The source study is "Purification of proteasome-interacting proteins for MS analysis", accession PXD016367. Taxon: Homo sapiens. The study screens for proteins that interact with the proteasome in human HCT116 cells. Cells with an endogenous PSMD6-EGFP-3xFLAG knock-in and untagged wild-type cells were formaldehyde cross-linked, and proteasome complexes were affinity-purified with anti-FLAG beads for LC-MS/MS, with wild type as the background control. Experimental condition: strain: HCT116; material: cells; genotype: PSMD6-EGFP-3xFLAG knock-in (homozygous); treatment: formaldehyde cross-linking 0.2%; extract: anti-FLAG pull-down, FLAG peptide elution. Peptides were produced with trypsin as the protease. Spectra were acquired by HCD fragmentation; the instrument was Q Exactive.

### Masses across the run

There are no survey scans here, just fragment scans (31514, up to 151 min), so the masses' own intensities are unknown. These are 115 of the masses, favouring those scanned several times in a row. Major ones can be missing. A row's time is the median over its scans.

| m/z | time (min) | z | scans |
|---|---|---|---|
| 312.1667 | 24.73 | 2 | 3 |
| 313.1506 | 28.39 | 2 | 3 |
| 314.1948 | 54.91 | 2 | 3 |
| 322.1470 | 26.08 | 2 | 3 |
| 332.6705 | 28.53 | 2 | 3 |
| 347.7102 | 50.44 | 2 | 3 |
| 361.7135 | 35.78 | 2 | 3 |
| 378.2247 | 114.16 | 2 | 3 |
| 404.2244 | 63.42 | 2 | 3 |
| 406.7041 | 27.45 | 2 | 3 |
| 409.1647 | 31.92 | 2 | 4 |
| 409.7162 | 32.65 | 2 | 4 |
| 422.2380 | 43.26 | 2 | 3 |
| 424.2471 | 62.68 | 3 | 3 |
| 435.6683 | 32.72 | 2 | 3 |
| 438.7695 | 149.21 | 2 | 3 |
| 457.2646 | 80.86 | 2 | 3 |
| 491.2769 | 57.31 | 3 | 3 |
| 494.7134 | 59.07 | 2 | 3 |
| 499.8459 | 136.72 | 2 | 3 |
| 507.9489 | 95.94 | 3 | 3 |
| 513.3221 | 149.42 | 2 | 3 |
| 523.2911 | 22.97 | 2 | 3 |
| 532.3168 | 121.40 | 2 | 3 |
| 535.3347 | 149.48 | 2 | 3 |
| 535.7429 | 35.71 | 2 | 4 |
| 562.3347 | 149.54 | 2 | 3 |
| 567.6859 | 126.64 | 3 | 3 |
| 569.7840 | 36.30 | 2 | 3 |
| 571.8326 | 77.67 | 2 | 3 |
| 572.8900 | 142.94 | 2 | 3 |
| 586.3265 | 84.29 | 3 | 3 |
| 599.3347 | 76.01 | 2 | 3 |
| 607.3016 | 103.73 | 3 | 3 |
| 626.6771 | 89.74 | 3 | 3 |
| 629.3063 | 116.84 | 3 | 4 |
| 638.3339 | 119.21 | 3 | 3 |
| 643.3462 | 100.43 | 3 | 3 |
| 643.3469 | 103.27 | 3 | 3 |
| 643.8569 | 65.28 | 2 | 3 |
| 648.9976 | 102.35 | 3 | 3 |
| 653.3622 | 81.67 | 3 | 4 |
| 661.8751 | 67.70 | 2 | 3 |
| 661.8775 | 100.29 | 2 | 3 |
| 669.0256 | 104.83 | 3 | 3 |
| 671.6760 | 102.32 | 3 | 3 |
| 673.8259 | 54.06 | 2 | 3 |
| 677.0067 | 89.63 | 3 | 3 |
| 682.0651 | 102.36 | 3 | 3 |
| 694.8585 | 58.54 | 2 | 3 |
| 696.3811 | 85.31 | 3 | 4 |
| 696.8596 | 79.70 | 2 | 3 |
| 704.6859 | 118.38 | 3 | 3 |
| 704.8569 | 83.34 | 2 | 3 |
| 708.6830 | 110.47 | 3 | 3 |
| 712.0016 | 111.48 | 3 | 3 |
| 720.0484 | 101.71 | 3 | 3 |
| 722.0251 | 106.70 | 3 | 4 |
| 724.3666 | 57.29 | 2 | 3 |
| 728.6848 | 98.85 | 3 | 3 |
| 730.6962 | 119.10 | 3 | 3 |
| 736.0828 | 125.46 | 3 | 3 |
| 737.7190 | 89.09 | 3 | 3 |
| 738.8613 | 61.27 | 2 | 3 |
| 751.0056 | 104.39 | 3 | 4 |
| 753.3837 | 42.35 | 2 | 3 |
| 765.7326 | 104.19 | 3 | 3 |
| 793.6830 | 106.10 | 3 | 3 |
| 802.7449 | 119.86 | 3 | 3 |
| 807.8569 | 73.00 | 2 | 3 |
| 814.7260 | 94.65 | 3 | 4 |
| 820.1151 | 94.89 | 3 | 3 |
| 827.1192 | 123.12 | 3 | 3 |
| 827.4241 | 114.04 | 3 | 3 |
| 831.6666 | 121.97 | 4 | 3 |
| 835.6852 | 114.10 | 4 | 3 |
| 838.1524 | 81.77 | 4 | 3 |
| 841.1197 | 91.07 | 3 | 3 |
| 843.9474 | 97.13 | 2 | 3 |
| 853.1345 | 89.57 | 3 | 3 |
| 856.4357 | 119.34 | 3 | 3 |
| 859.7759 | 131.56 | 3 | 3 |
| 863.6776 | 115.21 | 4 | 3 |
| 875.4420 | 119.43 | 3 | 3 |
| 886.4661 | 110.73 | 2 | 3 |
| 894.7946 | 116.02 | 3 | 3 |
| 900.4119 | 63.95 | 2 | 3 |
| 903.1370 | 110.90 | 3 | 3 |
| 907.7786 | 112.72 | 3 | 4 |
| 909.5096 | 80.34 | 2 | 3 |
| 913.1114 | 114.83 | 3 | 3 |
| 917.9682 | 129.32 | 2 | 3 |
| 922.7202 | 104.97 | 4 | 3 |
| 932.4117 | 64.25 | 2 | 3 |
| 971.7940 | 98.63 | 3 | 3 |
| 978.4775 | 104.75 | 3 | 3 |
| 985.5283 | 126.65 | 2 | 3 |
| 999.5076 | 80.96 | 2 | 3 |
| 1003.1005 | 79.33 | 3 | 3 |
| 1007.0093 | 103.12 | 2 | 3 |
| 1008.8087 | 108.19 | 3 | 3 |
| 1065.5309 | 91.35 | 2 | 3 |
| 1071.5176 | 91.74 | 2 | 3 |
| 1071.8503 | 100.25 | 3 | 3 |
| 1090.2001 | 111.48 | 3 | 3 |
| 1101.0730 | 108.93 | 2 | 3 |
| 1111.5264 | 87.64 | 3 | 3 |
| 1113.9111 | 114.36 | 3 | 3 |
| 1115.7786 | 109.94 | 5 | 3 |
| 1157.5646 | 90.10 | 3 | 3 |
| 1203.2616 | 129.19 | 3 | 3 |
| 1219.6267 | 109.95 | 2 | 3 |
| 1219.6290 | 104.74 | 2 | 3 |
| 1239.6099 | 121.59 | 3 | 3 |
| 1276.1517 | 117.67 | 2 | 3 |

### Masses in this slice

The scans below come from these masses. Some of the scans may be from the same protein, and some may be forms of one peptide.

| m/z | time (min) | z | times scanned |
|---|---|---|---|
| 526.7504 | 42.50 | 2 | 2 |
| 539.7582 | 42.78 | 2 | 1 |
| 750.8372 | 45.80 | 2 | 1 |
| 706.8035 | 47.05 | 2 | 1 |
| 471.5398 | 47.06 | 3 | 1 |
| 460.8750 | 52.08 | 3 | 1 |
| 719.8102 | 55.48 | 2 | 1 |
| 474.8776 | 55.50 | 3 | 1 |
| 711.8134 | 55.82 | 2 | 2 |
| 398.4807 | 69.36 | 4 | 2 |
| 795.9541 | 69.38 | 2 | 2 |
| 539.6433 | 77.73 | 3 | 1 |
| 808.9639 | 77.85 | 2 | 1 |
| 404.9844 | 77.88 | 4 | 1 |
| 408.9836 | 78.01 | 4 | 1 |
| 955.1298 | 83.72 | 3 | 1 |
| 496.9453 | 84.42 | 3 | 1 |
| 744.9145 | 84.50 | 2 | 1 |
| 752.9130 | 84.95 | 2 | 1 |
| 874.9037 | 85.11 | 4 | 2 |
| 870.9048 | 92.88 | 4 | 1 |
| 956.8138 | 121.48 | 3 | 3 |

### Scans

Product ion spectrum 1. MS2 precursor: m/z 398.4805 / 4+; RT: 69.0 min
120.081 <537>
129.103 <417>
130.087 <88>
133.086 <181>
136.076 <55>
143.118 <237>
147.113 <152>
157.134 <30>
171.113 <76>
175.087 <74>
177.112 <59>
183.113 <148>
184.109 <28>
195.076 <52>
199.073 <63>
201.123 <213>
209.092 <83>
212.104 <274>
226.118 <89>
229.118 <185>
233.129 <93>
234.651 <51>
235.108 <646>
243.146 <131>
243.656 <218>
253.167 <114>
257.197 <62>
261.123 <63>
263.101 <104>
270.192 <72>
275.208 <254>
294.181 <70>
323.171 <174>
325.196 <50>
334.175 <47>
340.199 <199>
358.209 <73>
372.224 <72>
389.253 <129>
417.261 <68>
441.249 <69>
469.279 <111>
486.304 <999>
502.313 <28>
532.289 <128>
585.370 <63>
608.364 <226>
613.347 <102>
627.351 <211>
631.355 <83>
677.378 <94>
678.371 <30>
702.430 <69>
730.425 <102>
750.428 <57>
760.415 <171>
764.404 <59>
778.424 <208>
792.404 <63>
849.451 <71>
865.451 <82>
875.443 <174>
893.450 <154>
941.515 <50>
What it could be:
* LDFLRPYTVPNKK 0.99
Assignments: 147.113 [y1], 275.208 [y2], 389.253 [y3], 486.304 [y4], 243.656 [y4^2], 585.370 [y5], 608.364 [y10^2], 229.118 [b2], 129.103 [y1-H2O], 130.087 [y1-NH3], 257.197 [y2-H2O], 372.224 [y3-NH3], 469.279 [y4-NH3], 201.123 [a2], 340.199 [internal PNK], 417.261 [internal FLR], 532.289 [internal DFLR], 120.081 [immonium F], 136.076 [immonium Y]

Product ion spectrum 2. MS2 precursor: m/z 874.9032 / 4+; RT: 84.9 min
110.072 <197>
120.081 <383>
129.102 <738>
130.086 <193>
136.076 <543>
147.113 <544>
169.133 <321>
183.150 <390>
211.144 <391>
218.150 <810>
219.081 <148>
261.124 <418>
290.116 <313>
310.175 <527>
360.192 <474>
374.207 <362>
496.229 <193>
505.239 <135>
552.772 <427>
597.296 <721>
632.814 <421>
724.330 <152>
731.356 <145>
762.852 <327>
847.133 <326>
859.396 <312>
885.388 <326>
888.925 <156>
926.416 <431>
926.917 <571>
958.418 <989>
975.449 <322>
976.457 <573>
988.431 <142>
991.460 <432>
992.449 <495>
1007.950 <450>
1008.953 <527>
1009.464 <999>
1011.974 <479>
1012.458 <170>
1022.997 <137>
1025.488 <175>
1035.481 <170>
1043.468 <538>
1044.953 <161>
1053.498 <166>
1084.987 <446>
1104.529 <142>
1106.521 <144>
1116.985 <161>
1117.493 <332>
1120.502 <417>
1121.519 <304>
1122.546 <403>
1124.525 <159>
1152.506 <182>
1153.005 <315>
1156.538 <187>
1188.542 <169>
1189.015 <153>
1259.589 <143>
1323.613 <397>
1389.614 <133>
What it could be:
* LPYVTMGSGSLAAM(+31.99)AVFEDKFRPDM(+15.99)EEEEAK 0.35
* something else 0.65
Assignments: 147.113 [y1], 218.150 [y2], 762.852 [y12^2], 958.418 [y15^2], 1007.950 [y16^2], 1043.468 [y17^2], 211.144 [b2], 374.207 [b3], 1124.525 [b21^2], 1117.493 [b30^3], 129.102 [y1-H2O], 130.086 [y1-NH3], 926.416 [y15-CH4SO^2], 975.449 [b10-H2O], 183.150 [a2], 290.116 [internal TMG], 360.192 [internal PYV], 120.081 [immonium F], 136.076 [immonium Y], 926.917 [y15-CH4SO^2 iso1]

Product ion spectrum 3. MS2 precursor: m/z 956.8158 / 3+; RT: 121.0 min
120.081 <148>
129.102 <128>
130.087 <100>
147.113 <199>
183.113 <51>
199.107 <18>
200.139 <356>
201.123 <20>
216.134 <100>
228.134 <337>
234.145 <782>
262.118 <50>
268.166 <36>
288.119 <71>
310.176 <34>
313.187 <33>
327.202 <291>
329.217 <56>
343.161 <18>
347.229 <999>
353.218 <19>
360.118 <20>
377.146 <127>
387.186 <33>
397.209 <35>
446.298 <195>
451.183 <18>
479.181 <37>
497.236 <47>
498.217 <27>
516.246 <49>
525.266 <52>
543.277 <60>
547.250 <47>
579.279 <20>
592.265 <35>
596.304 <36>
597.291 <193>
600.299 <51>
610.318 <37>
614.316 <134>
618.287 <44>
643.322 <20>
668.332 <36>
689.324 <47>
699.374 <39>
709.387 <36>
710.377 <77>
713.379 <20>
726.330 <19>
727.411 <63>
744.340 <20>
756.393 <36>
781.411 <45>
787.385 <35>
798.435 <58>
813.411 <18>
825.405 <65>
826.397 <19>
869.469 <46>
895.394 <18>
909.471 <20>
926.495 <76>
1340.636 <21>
What it could be:
* NLVSEAIAAGIFNDLGSGSNIDLC(+47.98)VISK 0.90
Assignments: 147.113 [y1], 234.145 [y2], 347.229 [y3], 446.298 [y4], 597.291 [y5], 710.377 [y6], 825.405 [y7], 1340.636 [y13], 228.134 [b2], 327.202 [b3], 543.277 [b5], 614.316 [b6], 798.435 [b8], 869.469 [b9], 926.495 [b10], 129.102 [y1-H2O], 130.087 [y1-NH3], 216.134 [y2-H2O], 329.217 [y3-H2O], 579.279 [y5-H2O], 310.176 [b3-NH3], 397.209 [b4-NH3], 525.266 [b5-H2O], 596.304 [b6-H2O], 709.387 [b7-H2O], 781.411 [b8-NH3], 909.471 [b10-NH3], 200.139 [a2], 183.113 [internal IS-H2O], 201.123 [internal IS], 262.118 [internal FN], 288.119 [internal SEA], 313.187 [internal IAAG], 343.161 [internal NDL], 377.146 [internal FND], 387.186 [internal VSEA], 451.183 [internal C(+47.98)VIS], 479.181 [internal DLC(+47.98)V], 120.081 [immonium F]

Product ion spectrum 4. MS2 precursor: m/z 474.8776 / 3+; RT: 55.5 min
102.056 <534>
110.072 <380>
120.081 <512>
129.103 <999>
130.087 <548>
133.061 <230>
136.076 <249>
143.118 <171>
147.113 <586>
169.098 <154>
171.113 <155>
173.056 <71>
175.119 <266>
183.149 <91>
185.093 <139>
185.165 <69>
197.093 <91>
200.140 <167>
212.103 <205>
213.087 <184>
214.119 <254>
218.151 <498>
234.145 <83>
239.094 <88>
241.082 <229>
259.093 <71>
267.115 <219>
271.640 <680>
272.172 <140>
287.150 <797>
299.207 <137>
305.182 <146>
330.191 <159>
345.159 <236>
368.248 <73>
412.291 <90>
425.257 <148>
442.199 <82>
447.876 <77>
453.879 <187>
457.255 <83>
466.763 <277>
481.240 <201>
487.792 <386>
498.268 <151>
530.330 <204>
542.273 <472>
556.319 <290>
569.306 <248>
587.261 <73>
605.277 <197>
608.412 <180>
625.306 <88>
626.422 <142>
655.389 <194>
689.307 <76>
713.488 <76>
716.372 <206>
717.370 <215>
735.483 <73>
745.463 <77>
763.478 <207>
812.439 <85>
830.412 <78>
What it could be:
* (+26.02)-FRPDM(+15.99)EEEEAK 0.85
* something else 0.15
Assignments: 147.113 [y1], 218.151 [y2], 605.277 [y5], 330.191 [b2], 542.273 [b4], 271.640 [b4^2], 689.307 [b5], 345.159 [b5^2], 129.103 [y1-H2O], 130.087 [y1-NH3], 200.140 [y2-H2O], 587.261 [y5-H2O], 625.306 [b5-CH4SO], 102.056 [immonium E], 120.081 [immonium F]

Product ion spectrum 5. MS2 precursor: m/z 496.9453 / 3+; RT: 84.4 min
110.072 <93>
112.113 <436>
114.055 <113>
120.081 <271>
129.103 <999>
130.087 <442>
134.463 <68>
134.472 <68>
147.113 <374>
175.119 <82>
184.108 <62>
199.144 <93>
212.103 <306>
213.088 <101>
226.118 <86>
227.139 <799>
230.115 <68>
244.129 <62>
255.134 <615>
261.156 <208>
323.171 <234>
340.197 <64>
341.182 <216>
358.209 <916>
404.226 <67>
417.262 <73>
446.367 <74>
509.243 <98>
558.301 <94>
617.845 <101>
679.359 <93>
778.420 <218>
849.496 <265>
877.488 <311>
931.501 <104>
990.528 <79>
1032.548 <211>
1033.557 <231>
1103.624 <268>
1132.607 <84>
What it could be:
* (+26.02)-LDFLRPYTVPNK 0.85
* something else 0.15
Assignments: 147.113 [y1], 261.156 [y2], 358.209 [y3], 617.845 [y10^2], 255.134 [b2], 931.501 [b7], 1032.548 [b8], 129.103 [y1-H2O], 130.087 [y1-NH3], 244.129 [y2-NH3], 340.197 [y3-H2O], 341.182 [y3-NH3], 112.113 [a1], 227.139 [a2], 184.108 [internal PN-CO], 212.103 [internal PN], 417.262 [internal FLR], 120.081 [immonium F], 1033.557 [b8 iso1]

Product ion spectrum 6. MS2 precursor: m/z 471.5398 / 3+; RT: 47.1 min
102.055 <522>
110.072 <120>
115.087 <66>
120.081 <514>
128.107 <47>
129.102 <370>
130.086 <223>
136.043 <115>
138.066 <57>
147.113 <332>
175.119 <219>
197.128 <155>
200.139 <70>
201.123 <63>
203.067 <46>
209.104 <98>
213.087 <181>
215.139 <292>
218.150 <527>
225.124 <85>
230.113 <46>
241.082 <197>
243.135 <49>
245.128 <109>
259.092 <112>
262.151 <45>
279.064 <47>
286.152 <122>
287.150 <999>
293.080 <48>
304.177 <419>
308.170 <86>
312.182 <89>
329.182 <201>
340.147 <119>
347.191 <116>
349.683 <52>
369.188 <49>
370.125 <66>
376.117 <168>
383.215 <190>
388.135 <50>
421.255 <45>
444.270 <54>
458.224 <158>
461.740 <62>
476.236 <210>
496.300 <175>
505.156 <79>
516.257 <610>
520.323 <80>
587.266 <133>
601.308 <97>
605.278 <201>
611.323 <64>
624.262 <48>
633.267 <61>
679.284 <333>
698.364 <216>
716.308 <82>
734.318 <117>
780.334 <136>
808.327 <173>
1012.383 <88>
Compared with scan 4, this peptide measures about 10.01 Da lighter. The peaks in common include that scan's y1, y2 and y5. Shifted by that mass, divided by the ion's charge: that scan's b5 to 679.284, b5^2 to 340.147.
What it could be:
* FRPDM(+31.99)EEEEAK 0.90
Assignments: 147.113 [y1], 218.150 [y2], 347.191 [y3], 476.236 [y4], 605.278 [y5], 734.318 [y6], 1012.383 [y8], 633.267 [y10^2], 304.177 [b2], 516.257 [b4], 679.284 [b5], 340.147 [b5^2], 808.327 [b6], 129.102 [y1-H2O], 130.086 [y1-NH3], 200.139 [y2-H2O], 201.123 [y2-NH3], 329.182 [y3-H2O], 458.224 [y4-H2O], 587.266 [y5-H2O], 716.308 [y6-H2O], 624.262 [y10-H2O^2], 287.150 [b2-NH3], 383.215 [b3-H2O], 780.334 [a6], 213.087 [internal PD], 241.082 [internal EE-H2O], 259.092 [internal EE], 279.064 [internal DM(+31.99)], 293.080 [internal M(+31.99)E], 369.188 [internal RPD], 370.125 [internal EEE-H2O], 376.117 [internal PDM(+31.99)], 388.135 [internal EEE], 505.156 [internal PDM(+31.99)E], 102.055 [immonium E], 120.081 [immonium F]

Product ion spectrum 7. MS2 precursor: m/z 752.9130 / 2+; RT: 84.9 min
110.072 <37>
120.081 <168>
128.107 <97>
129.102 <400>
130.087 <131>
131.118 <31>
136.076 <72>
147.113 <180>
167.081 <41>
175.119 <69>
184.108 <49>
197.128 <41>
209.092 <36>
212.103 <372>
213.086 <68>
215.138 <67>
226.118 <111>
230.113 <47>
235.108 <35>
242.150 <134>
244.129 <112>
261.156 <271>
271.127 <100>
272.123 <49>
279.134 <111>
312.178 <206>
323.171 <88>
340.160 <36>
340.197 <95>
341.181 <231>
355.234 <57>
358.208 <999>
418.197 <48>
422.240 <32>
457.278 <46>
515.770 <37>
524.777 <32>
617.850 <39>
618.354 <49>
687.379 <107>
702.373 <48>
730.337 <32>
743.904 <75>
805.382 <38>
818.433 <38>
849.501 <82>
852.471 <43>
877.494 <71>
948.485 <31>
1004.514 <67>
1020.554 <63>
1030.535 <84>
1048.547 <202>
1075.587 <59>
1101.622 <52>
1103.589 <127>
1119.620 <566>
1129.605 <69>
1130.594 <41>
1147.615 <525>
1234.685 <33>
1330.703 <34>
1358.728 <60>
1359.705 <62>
Against scan 5, the neutral mass is about 16.00 Da heavier. The peaks in common include scan 5's y1, y2, y3 and y10^2. Shifted by that mass: that scan's b2 to 271.127, b8 to 1048.547.
What it could be:
* (+42.01)-LDFLRPYTVPNK 0.85
* something else 0.15
Assignments: 147.113 [y1], 261.156 [y2], 358.208 [y3], 457.278 [y4], 818.433 [y7], 1234.685 [y10], 617.850 [y10^2], 271.127 [b2], 418.197 [b3], 687.379 [b5], 1048.547 [b8], 524.777 [b8^2], 1147.615 [b9], 129.102 [y1-H2O], 130.087 [y1-NH3], 244.129 [y2-NH3], 340.197 [y3-H2O], 341.181 [y3-NH3], 1030.535 [b8-H2O], 515.770 [b8-H2O^2], 1129.605 [b9-H2O], 1130.594 [b9-NH3], 128.107 [a1], 1020.554 [a8], 1119.620 [a9], 743.904 [prec-H2O^2], 184.108 [internal PN-CO], 197.128 [internal VP], 212.103 [internal PN], 120.081 [immonium F], 136.076 [immonium Y], 618.354 [y10^2 iso1]

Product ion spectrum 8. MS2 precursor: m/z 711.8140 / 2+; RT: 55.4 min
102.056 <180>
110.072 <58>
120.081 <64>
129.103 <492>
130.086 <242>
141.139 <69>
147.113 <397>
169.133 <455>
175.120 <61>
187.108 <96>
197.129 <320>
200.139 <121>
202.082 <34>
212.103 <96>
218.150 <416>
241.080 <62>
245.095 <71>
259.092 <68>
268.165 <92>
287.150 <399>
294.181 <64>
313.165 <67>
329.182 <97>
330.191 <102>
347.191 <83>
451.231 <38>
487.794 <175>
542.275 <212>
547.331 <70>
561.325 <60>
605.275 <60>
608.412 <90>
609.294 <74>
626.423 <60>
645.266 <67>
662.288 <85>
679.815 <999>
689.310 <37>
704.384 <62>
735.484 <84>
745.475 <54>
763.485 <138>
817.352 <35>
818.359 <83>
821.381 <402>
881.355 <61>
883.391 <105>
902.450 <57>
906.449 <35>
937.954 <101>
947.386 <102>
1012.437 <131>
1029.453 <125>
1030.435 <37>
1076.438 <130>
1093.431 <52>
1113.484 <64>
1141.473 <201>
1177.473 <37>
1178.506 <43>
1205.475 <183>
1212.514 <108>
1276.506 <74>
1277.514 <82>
The same neutral mass as scan 4, at another charge and at about the same time. Shared peaks include scan 4's b2, b4, b5, y1, y2 and y5.
What it could be:
* (+26.02)-FRPDM(+15.99)EEEEAK 0.80
* something else 0.20
Assignments: 147.113 [y1], 218.150 [y2], 347.191 [y3], 605.275 [y5], 881.355 [y7], 1093.431 [y9], 330.191 [b2], 542.275 [b4], 689.310 [b5], 818.359 [b6], 947.386 [b7], 1076.438 [b8], 1205.475 [b9], 1276.506 [b10], 129.103 [y1-H2O], 130.086 [y1-NH3], 200.139 [y2-H2O], 329.182 [y3-H2O], 817.352 [y7-CH4SO], 313.165 [b2-NH3], 883.391 [b7-CH4SO], 1012.437 [b8-CH4SO], 1141.473 [b9-CH4SO], 1212.514 [b10-CH4SO], 679.815 [prec-CH4SO^2], 102.056 [immonium E], 120.081 [immonium F], 1277.514 [b10 iso1]

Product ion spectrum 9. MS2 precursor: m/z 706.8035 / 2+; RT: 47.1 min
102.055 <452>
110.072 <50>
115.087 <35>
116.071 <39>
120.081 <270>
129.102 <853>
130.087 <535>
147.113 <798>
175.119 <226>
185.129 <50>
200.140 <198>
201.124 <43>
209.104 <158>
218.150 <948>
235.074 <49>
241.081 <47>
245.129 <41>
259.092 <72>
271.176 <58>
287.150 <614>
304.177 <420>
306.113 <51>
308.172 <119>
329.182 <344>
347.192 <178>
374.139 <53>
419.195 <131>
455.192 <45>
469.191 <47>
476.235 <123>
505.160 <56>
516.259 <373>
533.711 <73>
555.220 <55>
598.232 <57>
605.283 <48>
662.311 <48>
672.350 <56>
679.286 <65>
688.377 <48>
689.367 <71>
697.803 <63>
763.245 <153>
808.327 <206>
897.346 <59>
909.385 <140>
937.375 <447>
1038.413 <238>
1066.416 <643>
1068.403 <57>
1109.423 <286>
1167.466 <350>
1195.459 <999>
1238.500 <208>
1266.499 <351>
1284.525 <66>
The same neutral mass as scan 6, in a different charge state and at about the same time. The peaks in common include that scan's b4, b5, b6, y1, y2, y3, y4 and y5.
What it could be:
* FRPDM(+31.99)EEEEAK 0.90
Assignments: 147.113 [y1], 218.150 [y2], 347.192 [y3], 476.235 [y4], 605.283 [y5], 897.346 [y7], 1109.423 [y9], 555.220 [y9^2], 304.177 [b2], 516.259 [b4], 679.286 [b5], 808.327 [b6], 937.375 [b7], 469.191 [b7^2], 1066.416 [b8], 533.711 [b8^2], 1195.459 [b9], 598.232 [b9^2], 1266.499 [b10], 129.102 [y1-H2O], 130.087 [y1-NH3], 200.140 [y2-H2O], 201.124 [y2-NH3], 329.182 [y3-H2O], 287.150 [b2-NH3], 1167.466 [a9], 1238.500 [a10], 697.803 [prec-H2O^2], 241.081 [internal EE-H2O], 259.092 [internal EE], 505.160 [internal PDM(+31.99)E], 763.245 [internal PDM(+31.99)EEE], 102.055 [immonium E], 120.081 [immonium F]

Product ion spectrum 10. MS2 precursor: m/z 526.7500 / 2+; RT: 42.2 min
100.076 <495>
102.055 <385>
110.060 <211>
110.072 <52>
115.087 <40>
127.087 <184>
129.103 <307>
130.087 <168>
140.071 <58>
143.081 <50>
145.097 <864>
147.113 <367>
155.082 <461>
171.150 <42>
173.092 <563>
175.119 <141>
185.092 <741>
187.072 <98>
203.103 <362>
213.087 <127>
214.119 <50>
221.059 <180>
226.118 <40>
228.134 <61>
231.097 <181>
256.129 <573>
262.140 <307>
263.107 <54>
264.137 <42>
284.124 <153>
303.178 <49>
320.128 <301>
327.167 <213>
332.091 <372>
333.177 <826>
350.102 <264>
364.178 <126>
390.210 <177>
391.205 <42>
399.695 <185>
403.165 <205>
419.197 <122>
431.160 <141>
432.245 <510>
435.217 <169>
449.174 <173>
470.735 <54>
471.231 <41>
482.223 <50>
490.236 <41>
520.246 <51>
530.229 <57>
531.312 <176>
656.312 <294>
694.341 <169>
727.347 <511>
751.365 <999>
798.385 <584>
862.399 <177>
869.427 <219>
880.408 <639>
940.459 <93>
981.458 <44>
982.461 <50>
What it could be:
* ATEGM(+31.99)VVADK 0.90
Assignments: 147.113 [y1], 262.140 [y2], 333.177 [y3], 432.245 [y4], 531.312 [y5], 694.341 [y6], 751.365 [y7], 880.408 [y8], 981.458 [y9], 173.092 [b2], 129.103 [y1-H2O], 130.087 [y1-NH3], 862.399 [y8-H2O], 482.223 [y9-H2O^2], 155.082 [b2-H2O], 284.124 [b3-H2O], 145.097 [a2], 187.072 [internal EG], 203.103 [internal TE-CO], 213.087 [internal TE-H2O], 221.059 [internal GM(+31.99)], 231.097 [internal TE], 263.107 [internal M(+31.99)V], 320.128 [internal GM(+31.99)V], 332.091 [internal EGM(+31.99)-H2O], 350.102 [internal EGM(+31.99)], 419.197 [internal GM(+31.99)VV], 102.055 [immonium E], 982.461 [y9 iso1]

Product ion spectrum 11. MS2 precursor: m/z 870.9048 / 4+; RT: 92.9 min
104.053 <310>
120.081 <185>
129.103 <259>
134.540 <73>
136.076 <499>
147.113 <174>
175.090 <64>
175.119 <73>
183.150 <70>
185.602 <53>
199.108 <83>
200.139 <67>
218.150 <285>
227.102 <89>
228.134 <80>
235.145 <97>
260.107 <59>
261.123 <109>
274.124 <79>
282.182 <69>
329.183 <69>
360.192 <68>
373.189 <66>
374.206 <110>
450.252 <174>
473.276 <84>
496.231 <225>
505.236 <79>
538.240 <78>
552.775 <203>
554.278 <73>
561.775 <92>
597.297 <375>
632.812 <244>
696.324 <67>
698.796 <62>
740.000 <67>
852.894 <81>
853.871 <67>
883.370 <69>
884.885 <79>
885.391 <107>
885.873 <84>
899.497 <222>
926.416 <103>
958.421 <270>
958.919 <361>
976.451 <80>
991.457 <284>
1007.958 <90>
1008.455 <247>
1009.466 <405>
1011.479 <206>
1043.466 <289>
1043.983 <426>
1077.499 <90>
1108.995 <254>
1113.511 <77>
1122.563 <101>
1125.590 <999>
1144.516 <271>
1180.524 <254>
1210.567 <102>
What it could be:
* LPYVTM(+15.99)GSGSLAAMAVFEDKFRPDM(+15.99)EEEEAK 0.90
Assignments: 147.113 [y1], 218.150 [y2], 698.796 [y11^2], 884.885 [y14^2], 958.421 [y15^2], 1007.958 [y16^2], 1043.466 [y17^2], 1108.995 [y18^2], 1144.516 [y19^2], 374.206 [b3], 473.276 [b4], 1009.466 [b10], 1122.563 [b11], 129.103 [y1-H2O], 200.139 [y2-H2O], 329.183 [y3-H2O], 852.894 [y14-CH4SO^2], 1011.479 [y17-CH4SO^2], 991.457 [b10-H2O], 183.150 [a2], 274.124 [internal AAM], 360.192 [internal PYV], 373.189 [internal AMAV], 104.053 [immonium M], 120.081 [immonium F], 136.076 [immonium Y], 885.391 [y14^2 iso1], 958.919 [y15^2 iso1]

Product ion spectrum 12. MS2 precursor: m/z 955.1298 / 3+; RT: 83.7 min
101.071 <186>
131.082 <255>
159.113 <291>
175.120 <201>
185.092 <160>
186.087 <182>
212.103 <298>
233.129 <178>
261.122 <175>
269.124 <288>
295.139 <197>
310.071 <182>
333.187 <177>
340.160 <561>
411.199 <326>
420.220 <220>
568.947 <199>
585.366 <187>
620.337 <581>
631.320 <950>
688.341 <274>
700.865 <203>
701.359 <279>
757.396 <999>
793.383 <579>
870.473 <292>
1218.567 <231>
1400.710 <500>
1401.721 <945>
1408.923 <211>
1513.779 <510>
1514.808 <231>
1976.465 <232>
What it could be:
* GAGTAADTDM(+15.99)TTQLISSNLELHSLSTGR 0.90
Assignments: 175.120 [y1], 333.187 [y3], 420.220 [y4], 620.337 [y6], 757.396 [y7], 870.473 [y8], 1400.710 [y13], 700.865 [y13^2], 1513.779 [y14], 186.087 [b3], 269.124 [b4-H2O], 340.160 [b5-H2O], 411.199 [b6-H2O], 101.071 [a2]

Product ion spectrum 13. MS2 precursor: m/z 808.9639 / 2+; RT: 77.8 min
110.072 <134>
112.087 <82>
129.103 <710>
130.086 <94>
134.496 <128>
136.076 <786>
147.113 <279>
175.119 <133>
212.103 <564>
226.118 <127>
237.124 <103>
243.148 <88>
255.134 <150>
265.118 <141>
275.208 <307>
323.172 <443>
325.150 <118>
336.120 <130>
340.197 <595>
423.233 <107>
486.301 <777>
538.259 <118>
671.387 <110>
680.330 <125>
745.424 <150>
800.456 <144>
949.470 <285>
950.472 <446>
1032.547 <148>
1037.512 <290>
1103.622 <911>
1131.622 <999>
Against scan 1, the neutral mass is about 26.02 Da heavier. Recurring here: that scan's y1, y2 and y4. Shifted by that mass: that scan's b2 to 255.134.
What it could be:
* (+26.02)-LDFLRPYTVPNKK 0.85
* something else 0.15
Assignments: 147.113 [y1], 275.208 [y2], 486.301 [y4], 255.134 [b2], 671.387 [b5], 1032.547 [b8], 1131.622 [b9], 129.103 [y1-H2O], 130.086 [y1-NH3], 237.124 [b2-H2O], 1103.622 [a9], 800.456 [prec-NH3^2], 212.103 [internal PN], 265.118 [internal YT], 340.197 [internal PNK], 112.087 [immonium R-NH3], 136.076 [immonium Y]

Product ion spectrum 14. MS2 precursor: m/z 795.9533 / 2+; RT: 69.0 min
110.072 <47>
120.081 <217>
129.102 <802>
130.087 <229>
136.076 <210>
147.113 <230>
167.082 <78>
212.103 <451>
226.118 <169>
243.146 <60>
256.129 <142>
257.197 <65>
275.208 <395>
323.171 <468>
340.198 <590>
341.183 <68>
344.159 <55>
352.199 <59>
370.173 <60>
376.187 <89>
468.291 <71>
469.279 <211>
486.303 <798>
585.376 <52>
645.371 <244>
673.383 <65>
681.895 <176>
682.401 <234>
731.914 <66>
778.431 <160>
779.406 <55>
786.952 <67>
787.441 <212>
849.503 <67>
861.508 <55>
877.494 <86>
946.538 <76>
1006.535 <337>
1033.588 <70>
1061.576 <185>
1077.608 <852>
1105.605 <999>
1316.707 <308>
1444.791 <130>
The same neutral mass as scan 1, in a different charge state and at about the same time. Recurring here: that scan's y1, y2, y4 and y5.
What it could be:
* LDFLRPYTVPNKK 0.99
Assignments: 147.113 [y1], 275.208 [y2], 486.303 [y4], 585.376 [y5], 946.538 [y8], 681.895 [y11^2], 376.187 [b3], 645.371 [b5], 1006.535 [b8], 1105.605 [b9], 1316.707 [b11], 1444.791 [b12], 129.102 [y1-H2O], 130.087 [y1-NH3], 257.197 [y2-H2O], 468.291 [y4-H2O], 469.279 [y4-NH3], 673.383 [y11-NH3^2], 1077.608 [a9], 786.952 [prec-H2O^2], 787.441 [prec-NH3^2], 212.103 [internal PN], 243.146 [internal NK], 340.198 [internal PNK], 120.081 [immonium F], 136.076 [immonium Y], 682.401 [y11^2 iso1]

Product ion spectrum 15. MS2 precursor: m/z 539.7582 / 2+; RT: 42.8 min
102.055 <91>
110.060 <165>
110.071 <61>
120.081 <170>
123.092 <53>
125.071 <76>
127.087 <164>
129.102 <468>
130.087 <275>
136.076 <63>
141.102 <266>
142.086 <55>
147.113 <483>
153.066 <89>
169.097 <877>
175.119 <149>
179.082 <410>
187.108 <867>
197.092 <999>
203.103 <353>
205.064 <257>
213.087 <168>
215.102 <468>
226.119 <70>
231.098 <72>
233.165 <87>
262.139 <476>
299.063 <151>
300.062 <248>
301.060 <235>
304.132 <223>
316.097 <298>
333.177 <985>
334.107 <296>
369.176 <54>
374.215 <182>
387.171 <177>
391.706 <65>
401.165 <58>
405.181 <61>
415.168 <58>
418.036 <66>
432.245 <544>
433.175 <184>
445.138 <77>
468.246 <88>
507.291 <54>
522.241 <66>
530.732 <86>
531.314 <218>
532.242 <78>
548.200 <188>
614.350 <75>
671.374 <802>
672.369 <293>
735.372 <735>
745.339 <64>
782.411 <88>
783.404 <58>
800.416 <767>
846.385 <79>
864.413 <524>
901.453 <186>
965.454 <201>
Relative to scan 10, the neutral mass is about 26.02 Da heavier. The peaks in common include scan 10's y1, y2, y3, y4 and y5.
What it could be:
* (+42.01)-ATEGM(+15.99)VVADK 0.90
Assignments: 147.113 [y1], 262.139 [y2], 333.177 [y3], 432.245 [y4], 531.314 [y5], 735.372 [y7], 864.413 [y8], 965.454 [y9], 215.102 [b2], 401.165 [b4], 548.200 [b5], 129.102 [y1-H2O], 130.087 [y1-NH3], 614.350 [y6-CH4SO], 671.374 [y7-CH4SO], 800.416 [y8-CH4SO], 197.092 [b2-H2O], 187.108 [a2], 203.103 [internal TE-CO], 205.064 [internal GM(+15.99)], 213.087 [internal TE-H2O], 231.098 [internal TE], 304.132 [internal GM(+15.99)V], 316.097 [internal EGM(+15.99)-H2O], 334.107 [internal EGM(+15.99)], 433.175 [internal EGM(+15.99)V], 102.055 [immonium E]

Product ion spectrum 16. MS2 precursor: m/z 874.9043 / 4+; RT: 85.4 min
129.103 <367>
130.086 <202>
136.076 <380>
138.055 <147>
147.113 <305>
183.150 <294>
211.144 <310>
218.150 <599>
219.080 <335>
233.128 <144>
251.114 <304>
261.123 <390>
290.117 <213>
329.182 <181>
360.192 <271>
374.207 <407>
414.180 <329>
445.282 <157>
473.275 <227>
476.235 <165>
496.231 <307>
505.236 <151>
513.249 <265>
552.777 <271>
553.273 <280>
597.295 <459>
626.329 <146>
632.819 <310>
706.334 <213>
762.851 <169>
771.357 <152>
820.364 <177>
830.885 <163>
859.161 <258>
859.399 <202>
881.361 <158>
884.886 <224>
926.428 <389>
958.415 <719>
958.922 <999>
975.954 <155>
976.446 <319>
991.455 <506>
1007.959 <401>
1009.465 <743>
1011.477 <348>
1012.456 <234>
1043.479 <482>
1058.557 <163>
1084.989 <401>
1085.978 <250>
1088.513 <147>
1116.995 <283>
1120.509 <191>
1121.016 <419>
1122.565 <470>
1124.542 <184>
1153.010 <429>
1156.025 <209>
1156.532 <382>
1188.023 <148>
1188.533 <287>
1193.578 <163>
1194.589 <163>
What it could be:
* LPYVTM(+15.99)GSGSLAAMAVFEDKFRPDM(+31.99)EEEEAK 0.30
* LPYVTM(+15.99)GSGSLAAM(+31.99)AVFEDKFRPDMEEEEAK 0.05
* something else 0.65
Too few site-determining ions to place the modification firmly.
Assignments (best match): 147.113 [y1], 218.150 [y2], 476.235 [y4], 1116.995 [y18^2], 1188.023 [y20^2], 211.144 [b2], 374.207 [b3], 473.275 [b4], 1009.465 [b10], 1193.578 [b12], 1194.589 [b22^2], 129.103 [y1-H2O], 130.086 [y1-NH3], 329.182 [y3-H2O], 991.455 [b10-H2O], 1058.557 [b11-CH4SO], 183.150 [a2], 445.282 [a4], 360.192 [internal PYV], 136.076 [immonium Y], 1188.533 [y20^2 iso1]

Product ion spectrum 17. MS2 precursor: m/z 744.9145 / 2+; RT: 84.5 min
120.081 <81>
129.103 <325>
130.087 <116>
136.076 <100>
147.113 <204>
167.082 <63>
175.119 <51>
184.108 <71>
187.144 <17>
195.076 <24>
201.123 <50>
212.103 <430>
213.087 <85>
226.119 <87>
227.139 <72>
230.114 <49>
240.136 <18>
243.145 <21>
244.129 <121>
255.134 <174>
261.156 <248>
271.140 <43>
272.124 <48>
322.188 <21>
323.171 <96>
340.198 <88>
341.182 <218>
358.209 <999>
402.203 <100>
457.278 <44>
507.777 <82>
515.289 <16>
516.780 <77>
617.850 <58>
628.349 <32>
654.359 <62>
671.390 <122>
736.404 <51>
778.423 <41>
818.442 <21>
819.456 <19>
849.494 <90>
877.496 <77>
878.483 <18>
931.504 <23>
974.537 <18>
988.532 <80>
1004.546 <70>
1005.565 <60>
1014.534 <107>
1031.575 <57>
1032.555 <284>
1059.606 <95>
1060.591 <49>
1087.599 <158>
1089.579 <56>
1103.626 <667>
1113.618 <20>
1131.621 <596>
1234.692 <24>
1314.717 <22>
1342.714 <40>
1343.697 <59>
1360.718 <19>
Same neutral mass as scan 5, in a different charge state and at about the same time. Shared peaks include that scan's b2, b7, b8, y1, y2, y3 and y10^2.
What it could be:
* (+26.02)-LDFLRPYTVPNK 0.90
Assignments: 147.113 [y1], 261.156 [y2], 358.209 [y3], 457.278 [y4], 818.442 [y7], 974.537 [y8], 1234.692 [y10], 617.850 [y10^2], 255.134 [b2], 402.203 [b3], 515.289 [b4], 671.390 [b5], 931.504 [b7], 1032.555 [b8], 516.780 [b8^2], 1131.621 [b9], 1342.714 [b11], 129.103 [y1-H2O], 130.087 [y1-NH3], 243.145 [y2-H2O], 244.129 [y2-NH3], 340.198 [y3-H2O], 341.182 [y3-NH3], 654.359 [b5-NH3], 1014.534 [b8-H2O], 507.777 [b8-H2O^2], 1113.618 [b9-H2O], 227.139 [a2], 1103.626 [a9], 1314.717 [a11], 736.404 [prec-NH3^2], 184.108 [internal PN-CO], 201.123 [internal TV], 212.103 [internal PN], 120.081 [immonium F], 136.076 [immonium Y]

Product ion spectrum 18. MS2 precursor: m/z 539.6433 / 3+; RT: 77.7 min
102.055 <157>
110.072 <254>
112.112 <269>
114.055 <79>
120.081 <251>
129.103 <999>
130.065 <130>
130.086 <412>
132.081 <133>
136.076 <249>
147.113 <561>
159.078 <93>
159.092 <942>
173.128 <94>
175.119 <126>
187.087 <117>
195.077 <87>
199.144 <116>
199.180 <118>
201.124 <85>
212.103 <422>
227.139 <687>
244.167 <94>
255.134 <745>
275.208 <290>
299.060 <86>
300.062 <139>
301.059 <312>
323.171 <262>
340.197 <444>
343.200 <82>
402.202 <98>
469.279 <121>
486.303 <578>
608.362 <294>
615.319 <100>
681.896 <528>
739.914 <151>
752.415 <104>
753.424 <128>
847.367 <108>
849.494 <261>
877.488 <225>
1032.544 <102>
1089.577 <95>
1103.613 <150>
The same neutral mass as scan 13, at another charge and at about the same time. Recurring here: that scan's b2, b8, y1, y2 and y4.
What it could be:
* (+26.02)-LDFLRPYTVPNKK 0.75
* something else 0.25
Assignments: 147.113 [y1], 275.208 [y2], 486.303 [y4], 849.494 [y7], 608.362 [y10^2], 681.896 [y11^2], 255.134 [b2], 402.202 [b3], 1032.544 [b8], 129.103 [y1-H2O], 130.086 [y1-NH3], 469.279 [y4-NH3], 112.112 [a1], 227.139 [a2], 173.128 [internal TV-CO], 201.124 [internal TV], 212.103 [internal PN], 340.197 [internal PNK], 120.081 [immonium F], 136.076 [immonium Y]

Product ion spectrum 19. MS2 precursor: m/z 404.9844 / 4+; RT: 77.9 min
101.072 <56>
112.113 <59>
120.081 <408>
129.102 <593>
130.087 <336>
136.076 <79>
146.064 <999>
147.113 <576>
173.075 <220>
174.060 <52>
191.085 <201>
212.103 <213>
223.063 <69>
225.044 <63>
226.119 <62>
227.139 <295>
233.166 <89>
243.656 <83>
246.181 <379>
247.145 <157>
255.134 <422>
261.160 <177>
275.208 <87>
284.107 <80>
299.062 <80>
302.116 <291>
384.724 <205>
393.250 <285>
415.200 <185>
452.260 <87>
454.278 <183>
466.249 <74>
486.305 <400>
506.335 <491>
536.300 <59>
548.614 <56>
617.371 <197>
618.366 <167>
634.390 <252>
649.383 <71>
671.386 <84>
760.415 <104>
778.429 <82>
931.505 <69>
Same neutral mass as scan 13, at another charge and at about the same time. The peaks in common include that scan's b2, b5, y1, y2 and y4.
What it could be:
* (+26.02)-LDFLRPYTVPNKK 0.85
* something else 0.15
Assignments: 147.113 [y1], 275.208 [y2], 486.305 [y4], 243.656 [y4^2], 255.134 [b2], 671.386 [b5], 384.724 [b6^2], 931.505 [b7], 129.102 [y1-H2O], 130.087 [y1-NH3], 112.113 [a1], 227.139 [a2], 120.081 [immonium F], 136.076 [immonium Y]

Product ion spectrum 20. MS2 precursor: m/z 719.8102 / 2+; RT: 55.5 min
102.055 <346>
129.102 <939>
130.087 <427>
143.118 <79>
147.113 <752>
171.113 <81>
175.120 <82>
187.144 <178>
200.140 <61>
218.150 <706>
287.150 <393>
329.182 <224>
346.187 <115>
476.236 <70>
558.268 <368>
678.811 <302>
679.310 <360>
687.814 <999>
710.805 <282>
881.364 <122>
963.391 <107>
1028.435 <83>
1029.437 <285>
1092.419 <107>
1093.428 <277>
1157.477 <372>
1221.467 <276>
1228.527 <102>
Against scan 4, this peptide measures about 15.99 Da heavier. The peaks in common include that scan's y1 and y2. Moved by the same mass: that scan's b2 to 346.187, b4 to 558.268.
What it could be:
* (+42.01)-FRPDM(+15.99)EEEEAK 0.90
Assignments: 147.113 [y1], 218.150 [y2], 476.236 [y4], 881.364 [y7], 1093.428 [y9], 346.187 [b2], 558.268 [b4], 963.391 [b7], 1092.419 [b8], 1221.467 [b9], 129.102 [y1-H2O], 130.087 [y1-NH3], 200.140 [y2-H2O], 329.182 [y3-H2O], 1029.437 [y9-CH4SO], 1028.435 [b8-CH4SO], 1157.477 [b9-CH4SO], 687.814 [prec-CH4SO^2], 710.805 [prec-H2O^2], 102.055 [immonium E]

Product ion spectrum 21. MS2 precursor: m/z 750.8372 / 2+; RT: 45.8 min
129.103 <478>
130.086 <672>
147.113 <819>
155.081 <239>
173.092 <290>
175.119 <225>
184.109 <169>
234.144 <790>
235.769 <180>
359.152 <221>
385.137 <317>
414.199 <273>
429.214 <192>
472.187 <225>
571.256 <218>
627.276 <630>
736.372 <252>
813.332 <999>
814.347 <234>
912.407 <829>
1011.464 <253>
What it could be:
* ATEGMVVADKNC(+47.98)SK 0.90
Assignments: 147.113 [y1], 234.144 [y2], 385.137 [y3], 627.276 [y5], 813.332 [y7], 912.407 [y8], 1011.464 [y9], 173.092 [b2], 359.152 [b4], 129.103 [y1-H2O], 130.086 [y1-NH3], 155.081 [b2-H2O], 472.187 [b5-H2O], 571.256 [b6-H2O]

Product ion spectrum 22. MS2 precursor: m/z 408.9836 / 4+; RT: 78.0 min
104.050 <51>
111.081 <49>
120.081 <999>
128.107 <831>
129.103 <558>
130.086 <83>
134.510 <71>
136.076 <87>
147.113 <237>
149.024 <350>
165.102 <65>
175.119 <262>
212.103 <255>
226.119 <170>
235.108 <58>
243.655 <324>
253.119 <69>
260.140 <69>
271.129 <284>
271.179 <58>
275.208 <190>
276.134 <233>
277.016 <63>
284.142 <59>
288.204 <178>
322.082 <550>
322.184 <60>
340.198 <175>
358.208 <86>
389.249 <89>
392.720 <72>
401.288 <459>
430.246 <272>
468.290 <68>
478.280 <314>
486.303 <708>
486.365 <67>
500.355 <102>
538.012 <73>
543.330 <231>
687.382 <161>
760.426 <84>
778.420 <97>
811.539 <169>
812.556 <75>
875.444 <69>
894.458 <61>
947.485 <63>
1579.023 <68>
Relative to scan 1, the neutral mass is about 42.01 Da heavier. The peaks in common include scan 1's y1, y2, y3, y4 and y4^2. Moved by the same mass: scan 1's b2 to 271.129.
What it could be:
* (+42.01)-LDFLRPYTVPNKK 0.80
* something else 0.20
Assignments: 147.113 [y1], 275.208 [y2], 389.249 [y3], 486.303 [y4], 243.655 [y4^2], 271.129 [b2], 687.382 [b5], 392.720 [b6^2], 129.103 [y1-H2O], 130.086 [y1-NH3], 468.290 [y4-H2O], 253.119 [b2-H2O], 128.107 [a1], 212.103 [internal PN], 340.198 [internal PNK], 120.081 [immonium F], 136.076 [immonium Y]

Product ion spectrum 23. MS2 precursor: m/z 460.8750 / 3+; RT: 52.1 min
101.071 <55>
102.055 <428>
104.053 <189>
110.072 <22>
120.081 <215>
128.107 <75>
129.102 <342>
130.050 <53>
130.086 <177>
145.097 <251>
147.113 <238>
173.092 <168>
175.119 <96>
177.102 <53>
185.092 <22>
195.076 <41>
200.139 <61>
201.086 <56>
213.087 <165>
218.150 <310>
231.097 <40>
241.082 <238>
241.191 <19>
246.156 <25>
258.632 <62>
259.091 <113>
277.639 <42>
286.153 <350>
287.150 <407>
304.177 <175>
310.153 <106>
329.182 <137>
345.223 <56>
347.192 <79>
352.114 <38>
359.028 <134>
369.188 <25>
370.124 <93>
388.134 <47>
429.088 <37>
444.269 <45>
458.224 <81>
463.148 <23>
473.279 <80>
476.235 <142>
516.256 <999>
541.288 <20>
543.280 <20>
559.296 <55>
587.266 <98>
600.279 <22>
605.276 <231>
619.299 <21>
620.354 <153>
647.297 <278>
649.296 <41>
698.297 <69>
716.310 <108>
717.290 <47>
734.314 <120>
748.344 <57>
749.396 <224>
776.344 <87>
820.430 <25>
Against scan 9, this peptide measures about 31.99 Da lighter. Shared peaks include scan 9's b2, b4, y1, y2, y3, y4 and y5. Shifted by that mass: that scan's b5 to 647.297, b6 to 776.344.
What it could be:
* FRPDMEEEEAK 0.99
Assignments: 147.113 [y1], 218.150 [y2], 347.192 [y3], 476.235 [y4], 605.276 [y5], 734.314 [y6], 304.177 [b2], 516.256 [b4], 258.632 [b4^2], 647.297 [b5], 776.344 [b6], 129.102 [y1-H2O], 130.086 [y1-NH3], 200.139 [y2-H2O], 329.182 [y3-H2O], 458.224 [y4-H2O], 587.266 [y5-H2O], 716.310 [y6-H2O], 717.290 [y6-NH3], 287.150 [b2-NH3], 619.299 [a5], 748.344 [a6], 173.092 [internal EA-CO], 185.092 [internal PD-CO], 201.086 [internal EA], 213.087 [internal PD], 231.097 [internal EE-CO], 241.082 [internal EE-H2O], 259.091 [internal EE], 369.188 [internal RPD], 370.124 [internal EEE-H2O], 388.134 [internal EEE], 102.055 [immonium E], 104.053 [immonium M], 120.081 [immonium F]

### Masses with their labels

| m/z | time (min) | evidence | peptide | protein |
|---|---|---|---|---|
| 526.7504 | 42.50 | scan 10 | ATEGM(+31.99)VVADK | PSMB7 |
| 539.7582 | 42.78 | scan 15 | (+42.01)-ATEGM(+15.99)VVADK | PSMB7 |
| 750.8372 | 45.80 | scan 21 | ATEGMVVADKNC(+47.98)SK | PSMB7 |
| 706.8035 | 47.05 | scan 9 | FRPDM(+31.99)EEEEAK | PSMB7 |
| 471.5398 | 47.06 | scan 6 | FRPDM(+31.99)EEEEAK | PSMB7 |
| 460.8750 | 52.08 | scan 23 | FRPDMEEEEAK | PSMB7 |
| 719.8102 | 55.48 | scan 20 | (+42.01)-FRPDM(+15.99)EEEEAK | PSMB7 |
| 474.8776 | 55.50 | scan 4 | (+26.02)-FRPDM(+15.99)EEEEAK | PSMB7 |
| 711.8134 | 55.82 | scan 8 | (+26.02)-FRPDM(+15.99)EEEEAK (uncertain) | PSMB7, if the peptide is right |
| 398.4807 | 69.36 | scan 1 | LDFLRPYTVPNKK | PSMB7 |
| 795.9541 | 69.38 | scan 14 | LDFLRPYTVPNKK | PSMB7 |
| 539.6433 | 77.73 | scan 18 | (+26.02)-LDFLRPYTVPNKK (uncertain) | PSMB7, if the peptide is right |
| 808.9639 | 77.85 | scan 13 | (+26.02)-LDFLRPYTVPNKK | PSMB7 |
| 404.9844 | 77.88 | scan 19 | (+26.02)-LDFLRPYTVPNKK | PSMB7 |
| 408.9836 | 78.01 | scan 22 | (+42.01)-LDFLRPYTVPNKK (uncertain) | PSMB7, if the peptide is right |
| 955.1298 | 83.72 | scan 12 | GAGTAADTDM(+15.99)TTQLISSNLELHSLSTGR | PSMB7 |
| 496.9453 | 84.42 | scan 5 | (+26.02)-LDFLRPYTVPNK | PSMB7 |
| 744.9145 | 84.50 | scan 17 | (+26.02)-LDFLRPYTVPNK | PSMB7 |
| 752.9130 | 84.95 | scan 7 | (+42.01)-LDFLRPYTVPNK | PSMB7 |
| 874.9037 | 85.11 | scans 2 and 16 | LPYVTMGSGSLAAM(+31.99)AVFEDKFRPDM(+15.99)EEEEAK (only a guess) | PSMB7, if the peptide is right |
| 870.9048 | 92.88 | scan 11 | LPYVTM(+15.99)GSGSLAAMAVFEDKFRPDM(+15.99)EEEEAK | PSMB7 |
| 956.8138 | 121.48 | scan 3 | NLVSEAIAAGIFNDLGSGSNIDLC(+47.98)VISK | PSMB7 |

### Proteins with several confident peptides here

- Scans 1, 3, 4, 5, 6, 7, 9, 10, 11, 12, 13, 14, 15, 17, 19, 20, 21 and 23: 8 peptides of Proteasome subunit beta type-7 (PSMB7, Q99436). These scans cover residues 63-76, 88-115, 165-223 and 226-238 of its 277 residues. Scans 2, 8, 16, 18 and 22 may belong here too.